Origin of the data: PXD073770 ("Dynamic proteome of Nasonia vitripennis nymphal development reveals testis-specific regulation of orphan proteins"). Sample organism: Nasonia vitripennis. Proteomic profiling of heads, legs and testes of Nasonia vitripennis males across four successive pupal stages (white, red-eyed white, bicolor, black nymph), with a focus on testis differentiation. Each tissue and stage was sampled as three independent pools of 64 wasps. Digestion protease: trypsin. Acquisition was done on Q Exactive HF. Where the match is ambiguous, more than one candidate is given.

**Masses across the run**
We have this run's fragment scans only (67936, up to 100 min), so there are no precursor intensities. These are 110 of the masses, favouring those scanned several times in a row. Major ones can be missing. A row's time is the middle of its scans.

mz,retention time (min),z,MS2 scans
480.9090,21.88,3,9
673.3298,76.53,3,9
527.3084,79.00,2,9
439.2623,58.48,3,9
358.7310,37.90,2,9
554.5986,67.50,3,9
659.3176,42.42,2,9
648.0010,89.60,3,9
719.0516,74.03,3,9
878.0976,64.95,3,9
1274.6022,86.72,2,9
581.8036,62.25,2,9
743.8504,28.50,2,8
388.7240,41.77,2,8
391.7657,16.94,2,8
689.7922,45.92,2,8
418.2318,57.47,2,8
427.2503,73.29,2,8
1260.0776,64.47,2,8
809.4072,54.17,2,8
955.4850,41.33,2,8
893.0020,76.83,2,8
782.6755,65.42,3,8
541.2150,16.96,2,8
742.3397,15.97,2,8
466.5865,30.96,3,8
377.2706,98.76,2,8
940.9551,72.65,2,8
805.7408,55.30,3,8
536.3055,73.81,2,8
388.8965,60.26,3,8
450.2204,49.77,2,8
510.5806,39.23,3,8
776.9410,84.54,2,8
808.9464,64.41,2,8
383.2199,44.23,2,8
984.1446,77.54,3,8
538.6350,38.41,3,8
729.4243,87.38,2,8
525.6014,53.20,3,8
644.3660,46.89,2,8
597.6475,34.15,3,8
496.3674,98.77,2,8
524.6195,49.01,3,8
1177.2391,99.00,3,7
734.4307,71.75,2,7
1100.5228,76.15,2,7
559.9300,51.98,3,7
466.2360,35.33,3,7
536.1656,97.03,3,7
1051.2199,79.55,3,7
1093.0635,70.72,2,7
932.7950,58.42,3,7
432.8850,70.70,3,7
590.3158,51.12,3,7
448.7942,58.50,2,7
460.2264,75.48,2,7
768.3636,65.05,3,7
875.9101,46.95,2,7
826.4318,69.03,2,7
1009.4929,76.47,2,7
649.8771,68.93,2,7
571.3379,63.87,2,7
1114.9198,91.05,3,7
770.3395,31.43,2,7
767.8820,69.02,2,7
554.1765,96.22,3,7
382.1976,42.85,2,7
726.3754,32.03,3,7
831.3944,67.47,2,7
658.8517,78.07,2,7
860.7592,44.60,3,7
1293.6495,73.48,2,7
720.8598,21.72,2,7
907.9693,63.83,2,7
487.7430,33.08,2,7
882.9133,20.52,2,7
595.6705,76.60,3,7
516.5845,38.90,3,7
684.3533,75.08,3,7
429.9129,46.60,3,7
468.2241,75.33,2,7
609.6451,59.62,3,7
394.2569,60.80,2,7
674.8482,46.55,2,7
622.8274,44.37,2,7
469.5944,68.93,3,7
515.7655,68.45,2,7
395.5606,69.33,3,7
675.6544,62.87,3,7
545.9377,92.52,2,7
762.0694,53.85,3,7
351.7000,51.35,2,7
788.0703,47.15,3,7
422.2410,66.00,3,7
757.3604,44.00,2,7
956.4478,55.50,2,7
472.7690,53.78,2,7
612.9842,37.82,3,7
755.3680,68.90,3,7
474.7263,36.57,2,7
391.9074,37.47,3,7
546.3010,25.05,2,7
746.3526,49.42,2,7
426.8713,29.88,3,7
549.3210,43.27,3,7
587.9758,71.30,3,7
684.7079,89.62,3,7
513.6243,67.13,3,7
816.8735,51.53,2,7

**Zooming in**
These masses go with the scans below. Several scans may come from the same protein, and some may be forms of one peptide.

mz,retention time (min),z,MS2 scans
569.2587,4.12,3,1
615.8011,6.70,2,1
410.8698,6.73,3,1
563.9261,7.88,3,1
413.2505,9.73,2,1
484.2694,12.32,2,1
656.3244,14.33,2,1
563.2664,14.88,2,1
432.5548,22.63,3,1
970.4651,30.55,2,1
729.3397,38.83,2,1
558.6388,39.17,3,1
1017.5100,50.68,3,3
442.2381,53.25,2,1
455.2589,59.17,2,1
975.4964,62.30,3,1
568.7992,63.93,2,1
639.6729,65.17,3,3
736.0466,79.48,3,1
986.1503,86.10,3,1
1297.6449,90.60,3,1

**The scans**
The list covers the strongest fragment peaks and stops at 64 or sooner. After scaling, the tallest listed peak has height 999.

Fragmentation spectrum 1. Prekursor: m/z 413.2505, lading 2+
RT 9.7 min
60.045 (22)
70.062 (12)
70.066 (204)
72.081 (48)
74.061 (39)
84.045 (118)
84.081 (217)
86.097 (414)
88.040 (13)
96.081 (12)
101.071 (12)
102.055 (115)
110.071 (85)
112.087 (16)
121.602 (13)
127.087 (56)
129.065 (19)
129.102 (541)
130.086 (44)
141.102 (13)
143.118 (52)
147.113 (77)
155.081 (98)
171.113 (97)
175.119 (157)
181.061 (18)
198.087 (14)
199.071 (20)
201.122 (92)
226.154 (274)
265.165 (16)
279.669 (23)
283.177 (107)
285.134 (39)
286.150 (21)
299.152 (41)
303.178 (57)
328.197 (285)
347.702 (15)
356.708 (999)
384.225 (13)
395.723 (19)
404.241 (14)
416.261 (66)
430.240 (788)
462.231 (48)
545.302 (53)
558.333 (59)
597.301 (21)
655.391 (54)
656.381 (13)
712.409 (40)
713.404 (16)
Peptide candidates:
1. IGPKPASR (confidence 0.98)
Marked peaks:
60.045	S immonium
70.066	P immonium
84.081	K-NH3 immonium
86.097	L/I immonium
112.087	R-NH3 immonium
127.087	GP-CO internal
143.118	a(2)
155.081	GP internal
171.113	b(2)
175.119	y(1)
226.154	PK internal
279.669	y(5)^2
283.177	GPK internal
328.197	y(6)^2
347.702	y(7)-H2O^2
356.708	y(7)^2
384.225	KPAS internal
404.241	parent-H2O^2
430.240	y(4)
558.333	y(5)
655.391	y(6)
712.409	y(7)

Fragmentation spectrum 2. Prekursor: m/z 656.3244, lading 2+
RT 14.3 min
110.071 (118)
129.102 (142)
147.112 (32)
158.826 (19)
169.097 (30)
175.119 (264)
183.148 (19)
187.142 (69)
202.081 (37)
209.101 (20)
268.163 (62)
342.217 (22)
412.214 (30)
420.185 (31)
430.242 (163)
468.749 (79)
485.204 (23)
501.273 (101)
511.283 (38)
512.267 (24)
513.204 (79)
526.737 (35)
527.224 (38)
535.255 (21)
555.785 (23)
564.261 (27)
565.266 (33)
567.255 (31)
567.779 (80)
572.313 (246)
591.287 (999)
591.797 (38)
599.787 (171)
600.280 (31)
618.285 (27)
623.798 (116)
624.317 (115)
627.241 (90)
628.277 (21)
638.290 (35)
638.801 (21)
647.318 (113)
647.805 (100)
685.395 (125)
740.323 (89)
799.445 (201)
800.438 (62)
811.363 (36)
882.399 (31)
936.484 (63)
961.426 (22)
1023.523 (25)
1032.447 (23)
Peptide candidates:
1. SNSSHNIAAPTGR (confidence 0.99)
Marked peaks:
110.071	H immonium
169.097	AP internal
175.119	y(1)
202.081	b(2)
430.242	y(4)
468.749	y(9)^2
485.204	a(5)
501.273	y(5)
512.267	y(10)^2
513.204	b(5)
555.785	y(11)^2
572.313	y(6)
627.241	b(6)
647.318	parent-H2O^2
647.805	parent-NH3^2
685.395	y(7)
740.323	b(7)
799.445	y(8)
811.363	b(8)
882.399	b(9)
936.484	y(9)
961.426	b(10)-H2O
1023.523	y(10)

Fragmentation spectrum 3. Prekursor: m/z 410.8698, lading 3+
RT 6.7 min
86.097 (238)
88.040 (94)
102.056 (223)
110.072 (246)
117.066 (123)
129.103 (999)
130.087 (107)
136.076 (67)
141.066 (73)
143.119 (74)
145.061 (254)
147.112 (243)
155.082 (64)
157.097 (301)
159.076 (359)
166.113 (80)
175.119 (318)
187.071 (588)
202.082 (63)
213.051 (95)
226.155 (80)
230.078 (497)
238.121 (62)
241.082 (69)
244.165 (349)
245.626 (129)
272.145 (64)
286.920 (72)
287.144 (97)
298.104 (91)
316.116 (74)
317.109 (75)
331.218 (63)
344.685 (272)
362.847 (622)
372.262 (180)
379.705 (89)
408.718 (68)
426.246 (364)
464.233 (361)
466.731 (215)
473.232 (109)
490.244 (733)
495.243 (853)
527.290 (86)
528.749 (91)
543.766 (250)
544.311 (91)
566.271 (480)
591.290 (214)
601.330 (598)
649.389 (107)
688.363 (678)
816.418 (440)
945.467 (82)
Peptide candidates:
1. VGEEGASGGDKPK (confidence 0.99)
Marked peaks:
88.040	D immonium
102.056	E immonium
117.066	SG-CO internal
129.103	a(2)
130.087	y(1)-NH3
141.066	AS-H2O internal
145.061	SG internal
147.112	y(1)
157.097	b(2)
159.076	AS internal
187.071	GE internal
202.082	SGG internal
226.155	y(2)-H2O
230.078	GGD internal
244.165	y(2)
298.104	GEE-H2O internal
316.116	GEE internal
317.109	SGGD internal
344.685	y(7)^2
372.262	y(3)
408.718	y(9)^2
464.233	y(10)-H2O^2
473.232	y(10)^2
527.290	y(5)-NH3
528.749	y(11)-H2O^2
544.311	y(5)
566.271	y(12)^2
601.330	y(6)
688.363	y(7)
816.418	y(9)
945.467	y(10)

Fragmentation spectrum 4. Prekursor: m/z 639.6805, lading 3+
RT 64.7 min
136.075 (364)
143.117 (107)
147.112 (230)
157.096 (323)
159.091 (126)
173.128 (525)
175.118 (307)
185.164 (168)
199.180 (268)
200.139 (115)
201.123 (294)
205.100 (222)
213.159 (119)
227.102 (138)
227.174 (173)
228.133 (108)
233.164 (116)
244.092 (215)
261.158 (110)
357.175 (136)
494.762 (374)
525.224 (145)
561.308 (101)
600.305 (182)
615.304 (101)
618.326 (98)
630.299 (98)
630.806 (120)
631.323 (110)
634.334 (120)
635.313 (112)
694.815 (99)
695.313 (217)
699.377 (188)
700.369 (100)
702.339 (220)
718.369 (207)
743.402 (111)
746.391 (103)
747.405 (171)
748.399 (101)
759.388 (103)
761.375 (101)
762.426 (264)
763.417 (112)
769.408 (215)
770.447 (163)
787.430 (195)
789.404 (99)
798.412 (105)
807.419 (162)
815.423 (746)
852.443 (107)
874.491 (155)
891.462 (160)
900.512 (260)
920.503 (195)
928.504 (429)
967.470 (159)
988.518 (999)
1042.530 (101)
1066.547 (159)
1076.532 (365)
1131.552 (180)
Peptide candidates:
1. LRTEDSLIPEQQFLAR at M+1 (confidence 0.90)
Marked peaks:
175.118	y(1)
494.762	y(8)^2
615.304	b(5)
700.369	y(12)-NH3^2
702.339	b(6)
762.426	y(6)
787.430	a(7)
815.423	b(7)
891.462	y(7)
900.512	a(8)
928.504	b(8)
988.518	y(8)

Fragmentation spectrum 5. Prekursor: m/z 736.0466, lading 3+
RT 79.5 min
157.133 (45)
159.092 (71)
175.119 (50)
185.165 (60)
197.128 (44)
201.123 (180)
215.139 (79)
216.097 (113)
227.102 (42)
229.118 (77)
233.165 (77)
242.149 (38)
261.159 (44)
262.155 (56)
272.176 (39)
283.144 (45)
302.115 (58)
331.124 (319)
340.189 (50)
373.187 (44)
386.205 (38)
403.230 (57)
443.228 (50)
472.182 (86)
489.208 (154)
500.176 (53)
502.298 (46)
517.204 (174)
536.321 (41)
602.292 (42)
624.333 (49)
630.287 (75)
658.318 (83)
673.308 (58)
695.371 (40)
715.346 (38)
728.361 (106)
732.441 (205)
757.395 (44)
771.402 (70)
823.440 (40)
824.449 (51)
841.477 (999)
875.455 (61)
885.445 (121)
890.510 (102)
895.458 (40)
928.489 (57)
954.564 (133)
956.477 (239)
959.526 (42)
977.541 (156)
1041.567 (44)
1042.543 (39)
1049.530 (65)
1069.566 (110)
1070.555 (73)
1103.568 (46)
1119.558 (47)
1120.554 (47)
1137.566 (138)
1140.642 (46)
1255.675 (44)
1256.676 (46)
Peptide candidates:
1. RGEDSILGGALC[Carbamidomethyl]SGTPVLFTR (confidence 0.99)
Marked peaks:
175.119	y(1)
242.149	GAL internal
386.205	b(7)^2
443.228	b(9)^2
536.321	y(4)
658.318	b(6)
732.441	y(6)
771.402	b(7)
885.445	b(9)
890.510	y(8)
928.489	a(10)
956.477	b(10)
959.526	y(9)-H2O
977.541	y(9)
1041.567	a(11)
1069.566	b(11)
1103.568	parent^2
1119.558	y(10)-H2O
1120.554	y(10)-NH3
1137.566	y(10)

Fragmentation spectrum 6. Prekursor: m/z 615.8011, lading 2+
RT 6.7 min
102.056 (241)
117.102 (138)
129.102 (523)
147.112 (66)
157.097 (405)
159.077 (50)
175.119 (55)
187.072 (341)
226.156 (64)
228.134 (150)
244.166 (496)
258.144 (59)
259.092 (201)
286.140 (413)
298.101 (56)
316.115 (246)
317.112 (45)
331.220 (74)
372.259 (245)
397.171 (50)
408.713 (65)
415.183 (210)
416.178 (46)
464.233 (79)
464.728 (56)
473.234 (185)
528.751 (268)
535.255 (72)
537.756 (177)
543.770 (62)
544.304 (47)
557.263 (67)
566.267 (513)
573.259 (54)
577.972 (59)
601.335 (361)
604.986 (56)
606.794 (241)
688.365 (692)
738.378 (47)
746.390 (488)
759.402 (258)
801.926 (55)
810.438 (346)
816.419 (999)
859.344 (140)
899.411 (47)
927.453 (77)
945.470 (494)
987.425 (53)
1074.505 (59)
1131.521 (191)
The same neutral mass as scan 3, in a different charge state and at about the same time. Recurring here: scan 3's y(5), y(6), y(7), y(9), y(9)^2, y(10), y(10)^2 and y(12)^2.
Peptide candidates:
1. VGEEGASGGDKPK (confidence 0.99)
Marked peaks:
102.056	E immonium
129.102	a(2)
147.112	y(1)
157.097	b(2)
159.077	AS internal
187.072	GE internal
226.156	y(2)-H2O
244.166	y(2)
258.144	a(3)
259.092	EE internal
286.140	b(3)
298.101	GEE-H2O internal
316.115	GEE internal
317.112	SGGD internal
372.259	y(3)
397.171	b(4)-H2O
408.713	y(9)^2
415.183	b(4)
464.233	y(10)-H2O^2
464.728	y(10)-NH3^2
473.234	y(10)^2
528.751	y(11)-H2O^2
537.756	y(11)^2
544.304	y(5)
557.263	y(12)-H2O^2
566.267	y(12)^2
601.335	y(6)
606.794	parent-H2O^2
688.365	y(7)
759.402	y(8)
816.419	y(9)
859.344	b(10)
927.453	y(10)-H2O
945.470	y(10)
987.425	b(11)
1074.505	y(11)
1131.521	y(12)

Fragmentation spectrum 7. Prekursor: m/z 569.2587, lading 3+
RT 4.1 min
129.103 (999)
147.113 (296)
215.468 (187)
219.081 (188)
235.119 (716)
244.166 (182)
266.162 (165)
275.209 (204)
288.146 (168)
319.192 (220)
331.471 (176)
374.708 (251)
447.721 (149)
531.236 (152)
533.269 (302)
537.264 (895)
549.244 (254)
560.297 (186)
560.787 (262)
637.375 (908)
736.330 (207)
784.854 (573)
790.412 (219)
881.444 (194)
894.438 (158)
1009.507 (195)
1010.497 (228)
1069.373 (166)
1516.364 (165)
Peptide candidates:
1. HPAEGGM[Oxidation]EDEPQHKK (confidence 0.99)
Marked peaks:
129.103	y(1)-H2O
147.113	y(1)
235.119	b(2)
266.162	HK internal
275.209	y(2)
288.146	b(3)-H2O
319.192	y(5)^2
374.708	y(6)-H2O^2
531.236	b(6)-H2O
549.244	b(6)
637.375	y(5)
736.330	y(13)^2
784.854	y(14)^2
881.444	y(7)
1010.497	y(8)
1069.373	b(10)

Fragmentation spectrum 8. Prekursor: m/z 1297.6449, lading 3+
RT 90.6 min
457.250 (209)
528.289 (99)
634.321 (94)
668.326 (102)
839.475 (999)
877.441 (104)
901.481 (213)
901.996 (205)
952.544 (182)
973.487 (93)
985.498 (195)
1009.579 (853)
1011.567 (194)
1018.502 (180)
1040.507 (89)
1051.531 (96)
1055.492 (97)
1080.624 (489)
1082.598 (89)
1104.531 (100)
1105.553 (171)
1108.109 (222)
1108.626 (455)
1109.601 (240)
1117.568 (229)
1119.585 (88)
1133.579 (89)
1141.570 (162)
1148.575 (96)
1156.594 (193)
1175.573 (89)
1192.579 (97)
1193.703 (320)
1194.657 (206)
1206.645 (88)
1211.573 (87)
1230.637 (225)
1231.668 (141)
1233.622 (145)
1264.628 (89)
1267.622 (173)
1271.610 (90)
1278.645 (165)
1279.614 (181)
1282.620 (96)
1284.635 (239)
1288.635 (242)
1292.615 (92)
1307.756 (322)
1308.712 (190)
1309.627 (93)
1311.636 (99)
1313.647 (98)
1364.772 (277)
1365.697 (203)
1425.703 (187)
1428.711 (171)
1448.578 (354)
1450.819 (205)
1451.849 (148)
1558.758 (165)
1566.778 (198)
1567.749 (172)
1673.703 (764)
Peptide candidates: not identified

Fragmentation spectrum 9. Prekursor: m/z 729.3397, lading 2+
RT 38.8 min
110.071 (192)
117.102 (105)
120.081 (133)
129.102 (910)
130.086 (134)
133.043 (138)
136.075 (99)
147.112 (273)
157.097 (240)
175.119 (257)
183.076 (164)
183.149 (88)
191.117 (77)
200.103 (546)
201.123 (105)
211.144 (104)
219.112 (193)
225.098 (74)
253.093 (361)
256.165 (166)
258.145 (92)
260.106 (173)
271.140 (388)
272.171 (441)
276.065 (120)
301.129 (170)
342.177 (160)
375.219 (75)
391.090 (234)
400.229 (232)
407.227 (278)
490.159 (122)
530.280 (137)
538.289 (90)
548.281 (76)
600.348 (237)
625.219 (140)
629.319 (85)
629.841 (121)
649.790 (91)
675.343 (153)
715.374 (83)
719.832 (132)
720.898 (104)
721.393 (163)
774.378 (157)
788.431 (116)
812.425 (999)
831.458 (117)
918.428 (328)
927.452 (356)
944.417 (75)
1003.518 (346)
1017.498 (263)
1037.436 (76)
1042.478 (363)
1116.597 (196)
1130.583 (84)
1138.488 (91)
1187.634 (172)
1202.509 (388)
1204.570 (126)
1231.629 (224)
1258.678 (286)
Peptide candidates:
1. GVVC[Carbamidomethyl]DDPDSIQPR (confidence 0.99)
Marked peaks:
129.102	a(2)
133.043	C(cam) immonium
157.097	b(2)
175.119	y(1)
256.165	b(3)
272.171	y(2)
391.090	C[Carbamidomethyl]DD internal
400.229	y(3)
490.159	VC[Carbamidomethyl]DD internal
600.348	y(5)
715.374	y(6)
812.425	y(7)
927.452	y(8)
1042.478	y(9)
1202.509	y(10)
Another precursor seems to contribute: AQAALSQLHYVEK/2 at m/z 729.39, with y(1) 147.112, b(2) 200.103, b(3) 271.140, b(4) 342.177, y(4) 538.289, y(5) 675.343, y(6) 788.431, y(8) 1003.518, y(9) 1116.597, y(10) 1187.634, y(11) 1258.678

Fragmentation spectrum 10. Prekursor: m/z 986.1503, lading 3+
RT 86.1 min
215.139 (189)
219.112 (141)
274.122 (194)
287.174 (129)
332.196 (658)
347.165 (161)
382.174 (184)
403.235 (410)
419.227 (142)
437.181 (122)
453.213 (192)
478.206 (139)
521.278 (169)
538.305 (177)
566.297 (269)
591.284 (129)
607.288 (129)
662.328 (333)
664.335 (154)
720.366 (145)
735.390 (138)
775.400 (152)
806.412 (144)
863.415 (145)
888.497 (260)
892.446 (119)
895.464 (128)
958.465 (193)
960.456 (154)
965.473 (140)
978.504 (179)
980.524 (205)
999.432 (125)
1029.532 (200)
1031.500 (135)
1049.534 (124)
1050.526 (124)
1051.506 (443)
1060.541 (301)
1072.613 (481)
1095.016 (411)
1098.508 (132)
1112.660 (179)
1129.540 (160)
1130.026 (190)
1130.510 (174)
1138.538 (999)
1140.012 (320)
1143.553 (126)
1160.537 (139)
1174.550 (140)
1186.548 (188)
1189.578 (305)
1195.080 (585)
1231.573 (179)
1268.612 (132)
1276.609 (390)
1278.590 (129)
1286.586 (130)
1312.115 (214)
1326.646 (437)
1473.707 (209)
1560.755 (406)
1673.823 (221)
Peptide candidates:
1. ALFAYLSSGENQLSFHEGDLIALMGDR at M+2 (confidence 0.99)
Marked peaks:
219.112	FA internal
332.196	b(3)
347.165	y(3)
382.174	FAY internal
403.235	b(4)
478.206	y(4)
538.305	a(5)
566.297	b(5)
591.284	y(5)
662.328	y(6)
775.400	y(7)
888.497	y(8)
892.446	b(9)-H2O
958.465	y(17)^2
1051.506	y(19)^2
1060.541	y(10)
1095.016	y(20)^2
1129.540	y(21)-H2O^2
1130.026	y(21)-NH3^2
1138.538	y(21)^2
1186.548	y(22)-NH3^2
1189.578	y(11)
1195.080	y(22)^2
1276.609	y(23)^2
1312.115	y(24)^2
1326.646	y(12)
1473.707	y(13)
1560.755	y(14)
1673.823	y(15)

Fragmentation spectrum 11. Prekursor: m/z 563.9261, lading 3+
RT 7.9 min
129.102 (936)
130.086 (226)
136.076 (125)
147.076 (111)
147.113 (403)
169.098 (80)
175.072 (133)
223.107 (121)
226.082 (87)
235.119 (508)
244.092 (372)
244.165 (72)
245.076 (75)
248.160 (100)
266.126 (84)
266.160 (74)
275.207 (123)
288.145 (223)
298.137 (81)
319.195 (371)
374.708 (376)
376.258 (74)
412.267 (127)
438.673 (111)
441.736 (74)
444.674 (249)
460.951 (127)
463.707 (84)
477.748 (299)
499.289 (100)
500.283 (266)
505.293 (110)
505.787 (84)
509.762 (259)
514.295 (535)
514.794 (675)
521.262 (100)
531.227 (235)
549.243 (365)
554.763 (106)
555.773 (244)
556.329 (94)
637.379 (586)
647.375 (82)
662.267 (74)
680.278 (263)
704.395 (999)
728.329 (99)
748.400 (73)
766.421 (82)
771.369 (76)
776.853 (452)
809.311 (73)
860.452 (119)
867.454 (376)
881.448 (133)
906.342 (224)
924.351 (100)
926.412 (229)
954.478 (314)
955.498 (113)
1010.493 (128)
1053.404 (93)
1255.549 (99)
Compared with scan 7, the neutral mass is about 16.00 Da lighter. The peaks in common include that scan's b(2), b(6), y(1), y(2), y(5), y(5)^2, y(7) and y(8). Shifted by that mass, divided by the ion's charge: that scan's y(13)^2 to 728.329, y(14)^2 to 776.853.
Peptide candidates:
1. HPAEGGMEDEPQHKK (confidence 0.99)
Marked peaks:
129.102	y(1)-H2O
130.086	y(1)-NH3
147.113	y(1)
226.082	EGG-H2O internal
235.119	b(2)
244.092	EGG internal
275.207	y(2)
288.145	b(3)-H2O
298.137	PAE internal
319.195	y(5)^2
374.708	y(6)-H2O^2
412.267	y(3)
531.227	b(6)-H2O
549.243	b(6)
637.379	y(5)
662.267	b(7)-H2O
680.278	b(7)
728.329	y(13)^2
748.400	y(6)-H2O
766.421	y(6)
776.853	y(14)^2
881.448	y(7)
906.342	b(9)-H2O
924.351	b(9)
1010.493	y(8)
1053.404	b(10)

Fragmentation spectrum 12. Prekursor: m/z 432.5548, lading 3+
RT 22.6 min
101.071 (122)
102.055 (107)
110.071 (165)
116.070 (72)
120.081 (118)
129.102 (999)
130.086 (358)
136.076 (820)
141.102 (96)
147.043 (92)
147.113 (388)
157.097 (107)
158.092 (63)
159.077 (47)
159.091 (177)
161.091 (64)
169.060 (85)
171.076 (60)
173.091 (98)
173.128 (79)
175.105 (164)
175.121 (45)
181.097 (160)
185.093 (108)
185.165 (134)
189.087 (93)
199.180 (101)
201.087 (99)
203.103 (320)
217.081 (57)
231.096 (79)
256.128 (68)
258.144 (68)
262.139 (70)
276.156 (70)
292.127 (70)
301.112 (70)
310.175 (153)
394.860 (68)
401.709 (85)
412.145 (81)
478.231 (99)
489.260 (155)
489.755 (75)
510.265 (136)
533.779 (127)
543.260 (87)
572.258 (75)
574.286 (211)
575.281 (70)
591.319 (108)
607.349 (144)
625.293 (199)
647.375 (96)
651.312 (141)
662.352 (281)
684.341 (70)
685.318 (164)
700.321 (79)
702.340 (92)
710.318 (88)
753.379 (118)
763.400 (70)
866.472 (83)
Peptide candidates:
1. IPASQVQEHMR (confidence 0.90)
Marked peaks:
101.071	Q immonium
102.055	E immonium
110.071	H immonium
158.092	y(1)-NH3
175.121	y(1)
394.860	y(10)^3
543.260	y(9)^2
572.258	y(4)
700.321	y(5)

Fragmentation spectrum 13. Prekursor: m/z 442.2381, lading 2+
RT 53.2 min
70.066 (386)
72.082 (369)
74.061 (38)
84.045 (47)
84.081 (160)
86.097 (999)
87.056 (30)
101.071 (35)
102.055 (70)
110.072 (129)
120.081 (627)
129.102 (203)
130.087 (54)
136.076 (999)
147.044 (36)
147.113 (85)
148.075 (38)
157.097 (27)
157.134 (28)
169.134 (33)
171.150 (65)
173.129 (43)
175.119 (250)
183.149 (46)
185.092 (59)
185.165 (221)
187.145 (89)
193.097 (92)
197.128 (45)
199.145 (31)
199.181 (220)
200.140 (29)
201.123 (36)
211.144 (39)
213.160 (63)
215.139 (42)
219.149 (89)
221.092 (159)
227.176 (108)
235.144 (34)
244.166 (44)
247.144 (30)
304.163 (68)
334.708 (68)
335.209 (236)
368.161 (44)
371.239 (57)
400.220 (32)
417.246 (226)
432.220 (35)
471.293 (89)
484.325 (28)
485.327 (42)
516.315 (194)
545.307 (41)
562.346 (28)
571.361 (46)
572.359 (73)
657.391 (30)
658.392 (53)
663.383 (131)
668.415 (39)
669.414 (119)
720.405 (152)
Peptide candidates:
1. YGFVLER (confidence 0.99)
Marked peaks:
72.082	V immonium
84.045	E-H2O immonium
86.097	L/I immonium
102.055	E immonium
120.081	F immonium
136.076	Y immonium
175.119	y(1)
193.097	a(2)
219.149	FV-CO internal
221.092	b(2)
247.144	FV internal
304.163	y(2)
368.161	b(3)
400.220	y(3)-NH3
417.246	y(3)
516.315	y(4)
663.383	y(5)
720.405	y(6)
Another precursor seems to contribute: VLPSLPVR/2 at m/z 440.79, with b(2) 213.160, y(3) 371.239, y(4) 484.325, y(5) 571.361, y(6) 668.415

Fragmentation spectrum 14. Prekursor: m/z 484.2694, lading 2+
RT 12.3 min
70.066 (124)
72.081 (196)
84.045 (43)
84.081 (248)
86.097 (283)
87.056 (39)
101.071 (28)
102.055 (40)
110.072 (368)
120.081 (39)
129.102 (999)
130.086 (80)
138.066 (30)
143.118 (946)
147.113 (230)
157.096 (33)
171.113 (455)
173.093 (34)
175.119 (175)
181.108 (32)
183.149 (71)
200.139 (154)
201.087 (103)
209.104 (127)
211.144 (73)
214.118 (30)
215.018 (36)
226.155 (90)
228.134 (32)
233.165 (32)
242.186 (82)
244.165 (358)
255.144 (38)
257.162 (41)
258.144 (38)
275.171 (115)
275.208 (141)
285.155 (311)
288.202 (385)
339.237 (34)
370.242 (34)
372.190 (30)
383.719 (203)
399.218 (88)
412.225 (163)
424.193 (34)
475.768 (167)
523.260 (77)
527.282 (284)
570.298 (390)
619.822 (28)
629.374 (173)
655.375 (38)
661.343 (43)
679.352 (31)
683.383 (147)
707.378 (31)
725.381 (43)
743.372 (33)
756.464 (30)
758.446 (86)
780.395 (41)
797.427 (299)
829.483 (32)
Peptide candidates:
1. AVNLSAHQK (confidence 0.99)
Marked peaks:
72.081	V immonium
84.045	Q-NH3 immonium
84.081	K-NH3 immonium
86.097	L/I immonium
87.056	N immonium
101.071	Q immonium
110.072	H immonium
129.102	y(1)-H2O
130.086	y(1)-NH3
143.118	a(2)
147.113	y(1)
171.113	b(2)
181.108	AH-CO internal
200.139	NL-CO internal
209.104	AH internal
214.118	VN internal
228.134	NL internal
257.162	a(3)
258.144	y(2)-NH3
275.171	y(2)
285.155	b(3)
399.218	y(7)^2
424.193	SAHQ internal
570.298	y(5)
683.383	y(6)
780.395	y(7)-NH3
797.427	y(7)

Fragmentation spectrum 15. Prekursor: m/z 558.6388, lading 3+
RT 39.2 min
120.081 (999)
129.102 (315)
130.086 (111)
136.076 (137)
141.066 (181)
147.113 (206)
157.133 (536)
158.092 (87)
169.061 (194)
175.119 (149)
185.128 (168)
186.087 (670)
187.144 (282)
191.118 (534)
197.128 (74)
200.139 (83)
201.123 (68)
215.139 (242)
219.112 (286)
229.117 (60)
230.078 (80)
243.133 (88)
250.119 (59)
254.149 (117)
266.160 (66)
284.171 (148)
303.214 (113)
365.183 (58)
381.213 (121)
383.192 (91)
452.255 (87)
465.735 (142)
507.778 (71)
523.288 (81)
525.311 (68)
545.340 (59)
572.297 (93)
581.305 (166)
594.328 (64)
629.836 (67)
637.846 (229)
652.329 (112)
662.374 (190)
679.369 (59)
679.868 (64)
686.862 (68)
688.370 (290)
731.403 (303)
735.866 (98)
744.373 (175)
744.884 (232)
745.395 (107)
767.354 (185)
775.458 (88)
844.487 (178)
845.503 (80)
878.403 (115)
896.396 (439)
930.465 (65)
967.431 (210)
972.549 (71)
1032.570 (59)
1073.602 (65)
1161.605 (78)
Peptide candidates:
1. ANITLEEQIHQIHK (confidence 0.99)
Marked peaks:
129.102	y(1)-H2O
130.086	y(1)-NH3
147.113	y(1)
158.092	a(2)
169.061	b(2)-NH3
186.087	b(2)
266.160	y(2)-H2O
284.171	y(2)
383.192	b(4)-NH3
507.778	y(8)-H2O^2
525.311	y(4)
572.297	y(9)-H2O^2
581.305	y(9)^2
637.846	y(10)^2
662.374	y(5)
679.369	y(11)-H2O^2
679.868	y(11)-H2O^2+i
686.862	b(12)-H2O^2
688.370	y(11)^2
775.458	y(6)
1161.605	y(9)
Another precursor seems to contribute: ALDNANTQLGEIEKR/3 at m/z 557.96, with y(1) 175.119, b(2) 185.128, y(2) 303.214, y(4) 545.340, y(6) 731.403, y(7) 844.487, y(8) 972.549, y(9) 1073.602

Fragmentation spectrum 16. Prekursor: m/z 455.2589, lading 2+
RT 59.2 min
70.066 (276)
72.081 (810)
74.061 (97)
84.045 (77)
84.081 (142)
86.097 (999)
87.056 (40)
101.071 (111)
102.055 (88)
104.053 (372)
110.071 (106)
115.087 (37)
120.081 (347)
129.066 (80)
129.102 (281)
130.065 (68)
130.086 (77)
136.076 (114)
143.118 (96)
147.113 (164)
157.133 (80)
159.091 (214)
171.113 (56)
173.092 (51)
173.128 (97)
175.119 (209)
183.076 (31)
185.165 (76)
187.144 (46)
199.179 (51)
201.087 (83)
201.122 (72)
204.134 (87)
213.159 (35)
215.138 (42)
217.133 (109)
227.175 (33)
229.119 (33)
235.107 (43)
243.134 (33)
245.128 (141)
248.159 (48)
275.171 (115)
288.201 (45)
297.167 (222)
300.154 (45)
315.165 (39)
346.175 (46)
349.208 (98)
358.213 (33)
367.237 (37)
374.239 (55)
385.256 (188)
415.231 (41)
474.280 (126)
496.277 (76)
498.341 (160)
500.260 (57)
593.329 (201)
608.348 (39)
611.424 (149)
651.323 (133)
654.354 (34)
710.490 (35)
Peptide candidates:
1. TSIGSFLGK (confidence 0.55)
Marked peaks:
74.061	a(1)
84.081	K-NH3 immonium
86.097	L/I immonium
120.081	F immonium
129.102	y(1)-H2O
130.086	y(1)-NH3
147.113	y(1)
204.134	y(2)
608.348	y(6)

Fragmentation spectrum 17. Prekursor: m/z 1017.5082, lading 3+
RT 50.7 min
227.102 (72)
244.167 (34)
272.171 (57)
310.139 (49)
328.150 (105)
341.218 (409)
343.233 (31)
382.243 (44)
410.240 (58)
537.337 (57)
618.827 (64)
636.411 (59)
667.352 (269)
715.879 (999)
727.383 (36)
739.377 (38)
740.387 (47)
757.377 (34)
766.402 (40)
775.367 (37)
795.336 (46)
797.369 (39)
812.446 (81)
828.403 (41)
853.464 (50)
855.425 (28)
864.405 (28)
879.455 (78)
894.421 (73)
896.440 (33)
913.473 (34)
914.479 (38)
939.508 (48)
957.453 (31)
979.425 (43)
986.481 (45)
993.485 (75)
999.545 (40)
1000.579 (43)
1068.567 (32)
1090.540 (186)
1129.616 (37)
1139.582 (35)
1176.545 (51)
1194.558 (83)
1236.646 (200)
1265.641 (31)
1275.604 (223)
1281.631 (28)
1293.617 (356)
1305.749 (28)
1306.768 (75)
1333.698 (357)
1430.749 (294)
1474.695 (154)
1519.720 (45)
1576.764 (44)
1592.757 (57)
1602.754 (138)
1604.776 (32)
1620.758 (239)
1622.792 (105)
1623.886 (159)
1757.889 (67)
Peptide candidates:
1. TSSSTSLEADKSVPETPPPAETSDVPVPPK (confidence 0.99)
Marked peaks:
227.102	PE internal
244.167	y(2)
310.139	PET-H2O internal
328.150	PET internal
341.218	y(3)
537.337	y(5)
618.827	y(12)^2
636.411	y(6)
667.352	y(13)^2
715.879	y(14)^2
766.402	y(15)^2
864.405	b(9)
879.455	y(17)^2
939.508	y(9)
979.425	b(10)
1068.567	y(10)
1139.582	y(11)
1176.545	b(12)-H2O
1194.558	b(12)
1236.646	y(12)
1275.604	b(13)-H2O
1293.617	b(13)
1333.698	y(13)
1430.749	y(14)
1519.720	b(15)
1592.757	a(16)
1602.754	b(16)-H2O
1620.758	b(16)
1757.889	y(17)

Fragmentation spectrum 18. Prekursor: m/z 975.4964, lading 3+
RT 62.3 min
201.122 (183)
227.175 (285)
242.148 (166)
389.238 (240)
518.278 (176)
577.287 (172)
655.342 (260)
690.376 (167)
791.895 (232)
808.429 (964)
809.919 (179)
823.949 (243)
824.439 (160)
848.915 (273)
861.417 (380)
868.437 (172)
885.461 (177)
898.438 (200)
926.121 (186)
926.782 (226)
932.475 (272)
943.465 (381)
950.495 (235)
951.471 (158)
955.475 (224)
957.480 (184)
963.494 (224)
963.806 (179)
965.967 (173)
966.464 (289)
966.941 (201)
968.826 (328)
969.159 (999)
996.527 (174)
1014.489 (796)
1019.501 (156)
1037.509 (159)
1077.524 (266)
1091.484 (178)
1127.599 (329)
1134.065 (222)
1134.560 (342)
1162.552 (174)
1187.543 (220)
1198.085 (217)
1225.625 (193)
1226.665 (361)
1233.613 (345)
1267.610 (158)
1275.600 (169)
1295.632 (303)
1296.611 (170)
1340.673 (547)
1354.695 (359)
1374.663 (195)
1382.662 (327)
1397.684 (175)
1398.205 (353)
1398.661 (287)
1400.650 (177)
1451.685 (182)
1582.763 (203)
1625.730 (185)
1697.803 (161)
Peptide candidates: no reliable match

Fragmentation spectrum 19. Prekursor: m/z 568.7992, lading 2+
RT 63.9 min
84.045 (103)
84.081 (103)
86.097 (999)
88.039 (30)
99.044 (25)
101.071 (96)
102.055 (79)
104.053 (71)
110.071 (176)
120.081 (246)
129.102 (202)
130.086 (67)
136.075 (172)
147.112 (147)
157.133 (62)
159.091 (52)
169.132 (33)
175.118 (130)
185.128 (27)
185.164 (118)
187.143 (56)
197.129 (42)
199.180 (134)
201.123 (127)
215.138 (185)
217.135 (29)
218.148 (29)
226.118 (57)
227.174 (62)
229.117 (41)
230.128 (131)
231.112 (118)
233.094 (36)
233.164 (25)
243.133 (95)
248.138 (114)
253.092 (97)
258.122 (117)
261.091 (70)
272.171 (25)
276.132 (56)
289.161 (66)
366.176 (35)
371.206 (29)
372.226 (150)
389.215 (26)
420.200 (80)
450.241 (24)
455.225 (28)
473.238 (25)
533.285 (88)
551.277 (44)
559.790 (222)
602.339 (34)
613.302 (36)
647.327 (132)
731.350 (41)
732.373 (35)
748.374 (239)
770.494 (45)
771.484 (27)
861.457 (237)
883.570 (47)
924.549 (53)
Peptide candidates:
1. QFLTNLMNR (confidence 0.99)
Marked peaks:
84.045	Q-NH3 immonium
86.097	L/I immonium
101.071	a(1)
104.053	M immonium
120.081	F immonium
175.118	y(1)
187.143	LT-CO internal
197.129	LT-H2O internal
215.138	LT internal
248.138	a(2)
258.122	b(2)-H2O
276.132	b(2)
289.161	y(2)
366.176	y(6)-NH3^2
371.206	b(3)-H2O
389.215	b(3)
420.200	y(3)
473.238	b(4)-NH3
533.285	y(4)
559.790	parent-H2O^2
647.327	y(5)
731.350	y(6)-NH3
748.374	y(6)
861.457	y(7)

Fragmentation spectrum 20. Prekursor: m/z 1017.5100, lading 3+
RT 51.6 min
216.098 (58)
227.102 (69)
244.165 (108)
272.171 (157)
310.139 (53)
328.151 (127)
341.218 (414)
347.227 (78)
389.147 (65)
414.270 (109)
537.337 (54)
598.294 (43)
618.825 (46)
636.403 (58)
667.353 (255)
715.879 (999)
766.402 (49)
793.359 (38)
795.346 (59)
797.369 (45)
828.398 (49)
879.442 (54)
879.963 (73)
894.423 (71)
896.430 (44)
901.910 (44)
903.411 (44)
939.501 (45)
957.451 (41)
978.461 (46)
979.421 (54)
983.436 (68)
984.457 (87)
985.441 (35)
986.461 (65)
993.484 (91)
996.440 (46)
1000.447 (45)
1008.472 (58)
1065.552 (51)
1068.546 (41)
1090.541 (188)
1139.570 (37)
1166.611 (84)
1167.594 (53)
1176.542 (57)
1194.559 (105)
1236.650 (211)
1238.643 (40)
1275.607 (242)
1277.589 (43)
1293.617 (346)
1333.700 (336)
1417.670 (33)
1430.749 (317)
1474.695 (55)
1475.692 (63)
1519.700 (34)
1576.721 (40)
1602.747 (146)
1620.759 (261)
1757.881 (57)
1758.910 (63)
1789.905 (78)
Same precursor as scan 17. The peaks in common include that scan's y(12)^2, y(13), y(13)^2, y(14), y(14)^2, y(15)^2, y(17) and y(17)^2.
Peptide candidates:
1. TSSSTSLEADKSVPETPPPAETSDVPVPPK (confidence 0.90)
Marked peaks:
227.102	PE internal
244.165	y(2)
310.139	PET-H2O internal
328.151	PET internal
341.218	y(3)
537.337	y(5)
618.825	y(12)^2
636.403	y(6)
667.353	y(13)^2
715.879	y(14)^2
766.402	y(15)^2
793.359	b(8)
879.442	y(17)^2
939.501	y(9)
979.421	b(10)
1068.546	y(10)
1176.542	b(12)-H2O
1194.559	b(12)
1236.650	y(12)
1275.607	b(13)-H2O
1293.617	b(13)
1333.700	y(13)
1430.749	y(14)
1519.700	b(15)
1602.747	b(16)-H2O
1620.759	b(16)
1757.881	y(17)

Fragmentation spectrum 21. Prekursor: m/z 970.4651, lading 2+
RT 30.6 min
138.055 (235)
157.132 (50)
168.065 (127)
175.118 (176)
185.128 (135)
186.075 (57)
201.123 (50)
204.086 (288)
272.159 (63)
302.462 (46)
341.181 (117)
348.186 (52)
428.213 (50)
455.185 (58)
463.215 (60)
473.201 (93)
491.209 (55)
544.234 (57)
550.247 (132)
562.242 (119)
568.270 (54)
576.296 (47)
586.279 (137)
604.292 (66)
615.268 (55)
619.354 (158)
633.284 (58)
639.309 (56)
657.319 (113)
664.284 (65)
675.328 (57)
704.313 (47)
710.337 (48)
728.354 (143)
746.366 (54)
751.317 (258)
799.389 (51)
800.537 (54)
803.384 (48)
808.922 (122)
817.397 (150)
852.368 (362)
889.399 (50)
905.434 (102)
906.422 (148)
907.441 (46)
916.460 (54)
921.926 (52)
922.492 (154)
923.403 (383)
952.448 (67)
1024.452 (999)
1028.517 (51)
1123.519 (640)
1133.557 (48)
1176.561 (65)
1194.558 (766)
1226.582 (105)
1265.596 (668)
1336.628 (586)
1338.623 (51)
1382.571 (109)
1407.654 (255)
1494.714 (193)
Peptide candidates: unidentified

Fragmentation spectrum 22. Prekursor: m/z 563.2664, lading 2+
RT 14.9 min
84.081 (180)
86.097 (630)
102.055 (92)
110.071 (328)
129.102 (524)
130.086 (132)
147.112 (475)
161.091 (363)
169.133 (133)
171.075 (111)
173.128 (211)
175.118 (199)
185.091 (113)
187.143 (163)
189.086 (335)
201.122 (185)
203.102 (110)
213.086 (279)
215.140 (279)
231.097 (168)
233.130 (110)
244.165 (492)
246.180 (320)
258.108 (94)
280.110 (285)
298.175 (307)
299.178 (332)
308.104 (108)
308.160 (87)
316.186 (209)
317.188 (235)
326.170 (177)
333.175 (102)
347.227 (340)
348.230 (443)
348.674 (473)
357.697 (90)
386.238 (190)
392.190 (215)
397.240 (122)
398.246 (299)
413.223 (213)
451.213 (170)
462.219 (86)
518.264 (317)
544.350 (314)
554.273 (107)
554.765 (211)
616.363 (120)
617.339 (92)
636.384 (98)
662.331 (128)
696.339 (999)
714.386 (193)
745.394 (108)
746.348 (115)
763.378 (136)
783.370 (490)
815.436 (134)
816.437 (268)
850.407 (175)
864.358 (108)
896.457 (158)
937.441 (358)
Peptide candidates:
1. TSSSTSLEADK (confidence 0.99)
Marked peaks:
84.081	K-NH3 immonium
86.097	L/I immonium
102.055	E immonium
129.102	y(1)-H2O
130.086	y(1)-NH3
147.112	y(1)
161.091	a(2)
171.075	b(2)-H2O
189.086	b(2)
258.108	b(3)-H2O
333.175	y(3)
462.219	y(4)
662.331	y(6)
746.348	y(7)-NH3
763.378	y(7)
850.407	y(8)
937.441	y(9)

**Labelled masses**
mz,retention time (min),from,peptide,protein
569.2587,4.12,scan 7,HPAEGGM[Oxidation]EDEPQHKK,Splicing factor 3A subunit 1 (A0A7M7G8I3)
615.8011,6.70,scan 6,VGEEGASGGDKPK,glycogenin glucosyltransferase (A0A7M7QBT3)
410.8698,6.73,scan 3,VGEEGASGGDKPK,glycogenin glucosyltransferase (A0A7M7QBT3)
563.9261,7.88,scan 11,HPAEGGMEDEPQHKK,Splicing factor 3A subunit 1 (A0A7M7G8I3)
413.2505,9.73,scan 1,IGPKPASR,Splicing factor 3A subunit 1 (A0A7M7G8I3)
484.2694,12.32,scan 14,AVNLSAHQK,Splicing factor 3A subunit 1 (A0A7M7G8I3)
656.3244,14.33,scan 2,SNSSHNIAAPTGR,Brain-specific angiogenesis inhibitor 1-associated protein 2 (A0A7M7QLU3)
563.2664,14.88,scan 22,TSSSTSLEADK,glycogenin glucosyltransferase (A0A7M7QBT3)
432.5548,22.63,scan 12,IPASQVQEHMR,Splicing factor 3A subunit 1 (A0A7M7G8I3)
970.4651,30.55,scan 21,no label,-
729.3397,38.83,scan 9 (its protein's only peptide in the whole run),GVVC[Carbamidomethyl]DDPDSIQPR,Uncharacterized protein (A0A7M7T9W8) (rests on one peptide)
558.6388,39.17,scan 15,ANITLEEQIHQIHK,Splicing factor 3A subunit 1 (A0A7M7G8I3)
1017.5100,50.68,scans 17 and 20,TSSSTSLEADKSVPETPPPAETSDVPVPPK,glycogenin glucosyltransferase (A0A7M7QBT3)
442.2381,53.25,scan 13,YGFVLER,Brain-specific angiogenesis inhibitor 1-associated protein 2 (A0A7M7QLU3)
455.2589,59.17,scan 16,TSIGSFLGK (uncertain),"Nuclear pore complex protein Nup133 (A0A7M7G4Z3), if the peptide is right"
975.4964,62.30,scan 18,no label,-
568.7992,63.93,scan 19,QFLTNLMNR,Splicing factor 3A subunit 1 (A0A7M7G8I3)
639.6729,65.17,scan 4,LRTEDSLIPEQQFLAR at M+1,Splicing factor 3A subunit 1 (A0A7M7G8I3)
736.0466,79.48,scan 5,RGEDSILGGALC[Carbamidomethyl]SGTPVLFTR,Nuclear pore complex protein Nup133 (A0A7M7G4Z3)
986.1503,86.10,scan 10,ALFAYLSSGENQLSFHEGDLIALMGDR at M+2,Brain-specific angiogenesis inhibitor 1-associated protein 2 (A0A7M7QLU3)
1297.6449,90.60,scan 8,no label,-

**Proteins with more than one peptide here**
- Scans 1, 4, 7, 11, 12, 14, 15 and 19: 7 peptides of Splicing factor 3A subunit 1 (A0A7M7G8I3). These scans cover residues 105-113, 164-172, 408-418, 506-519, 532-539 and 638-668 of its 761 residues.
- Scans 2, 10 and 13: 3 peptides of Brain-specific angiogenesis inhibitor 1-associated protein 2 (A0A7M7QLU3). These scans cover residues 193-199, 373-399 and 509-521 of its 1388 residues.
- Scans 3, 6, 17, 20 and 22: 3 peptides of glycogenin glucosyltransferase (A0A7M7QBT3). These scans cover residues 823-835 and 845-874 of its 891 residues.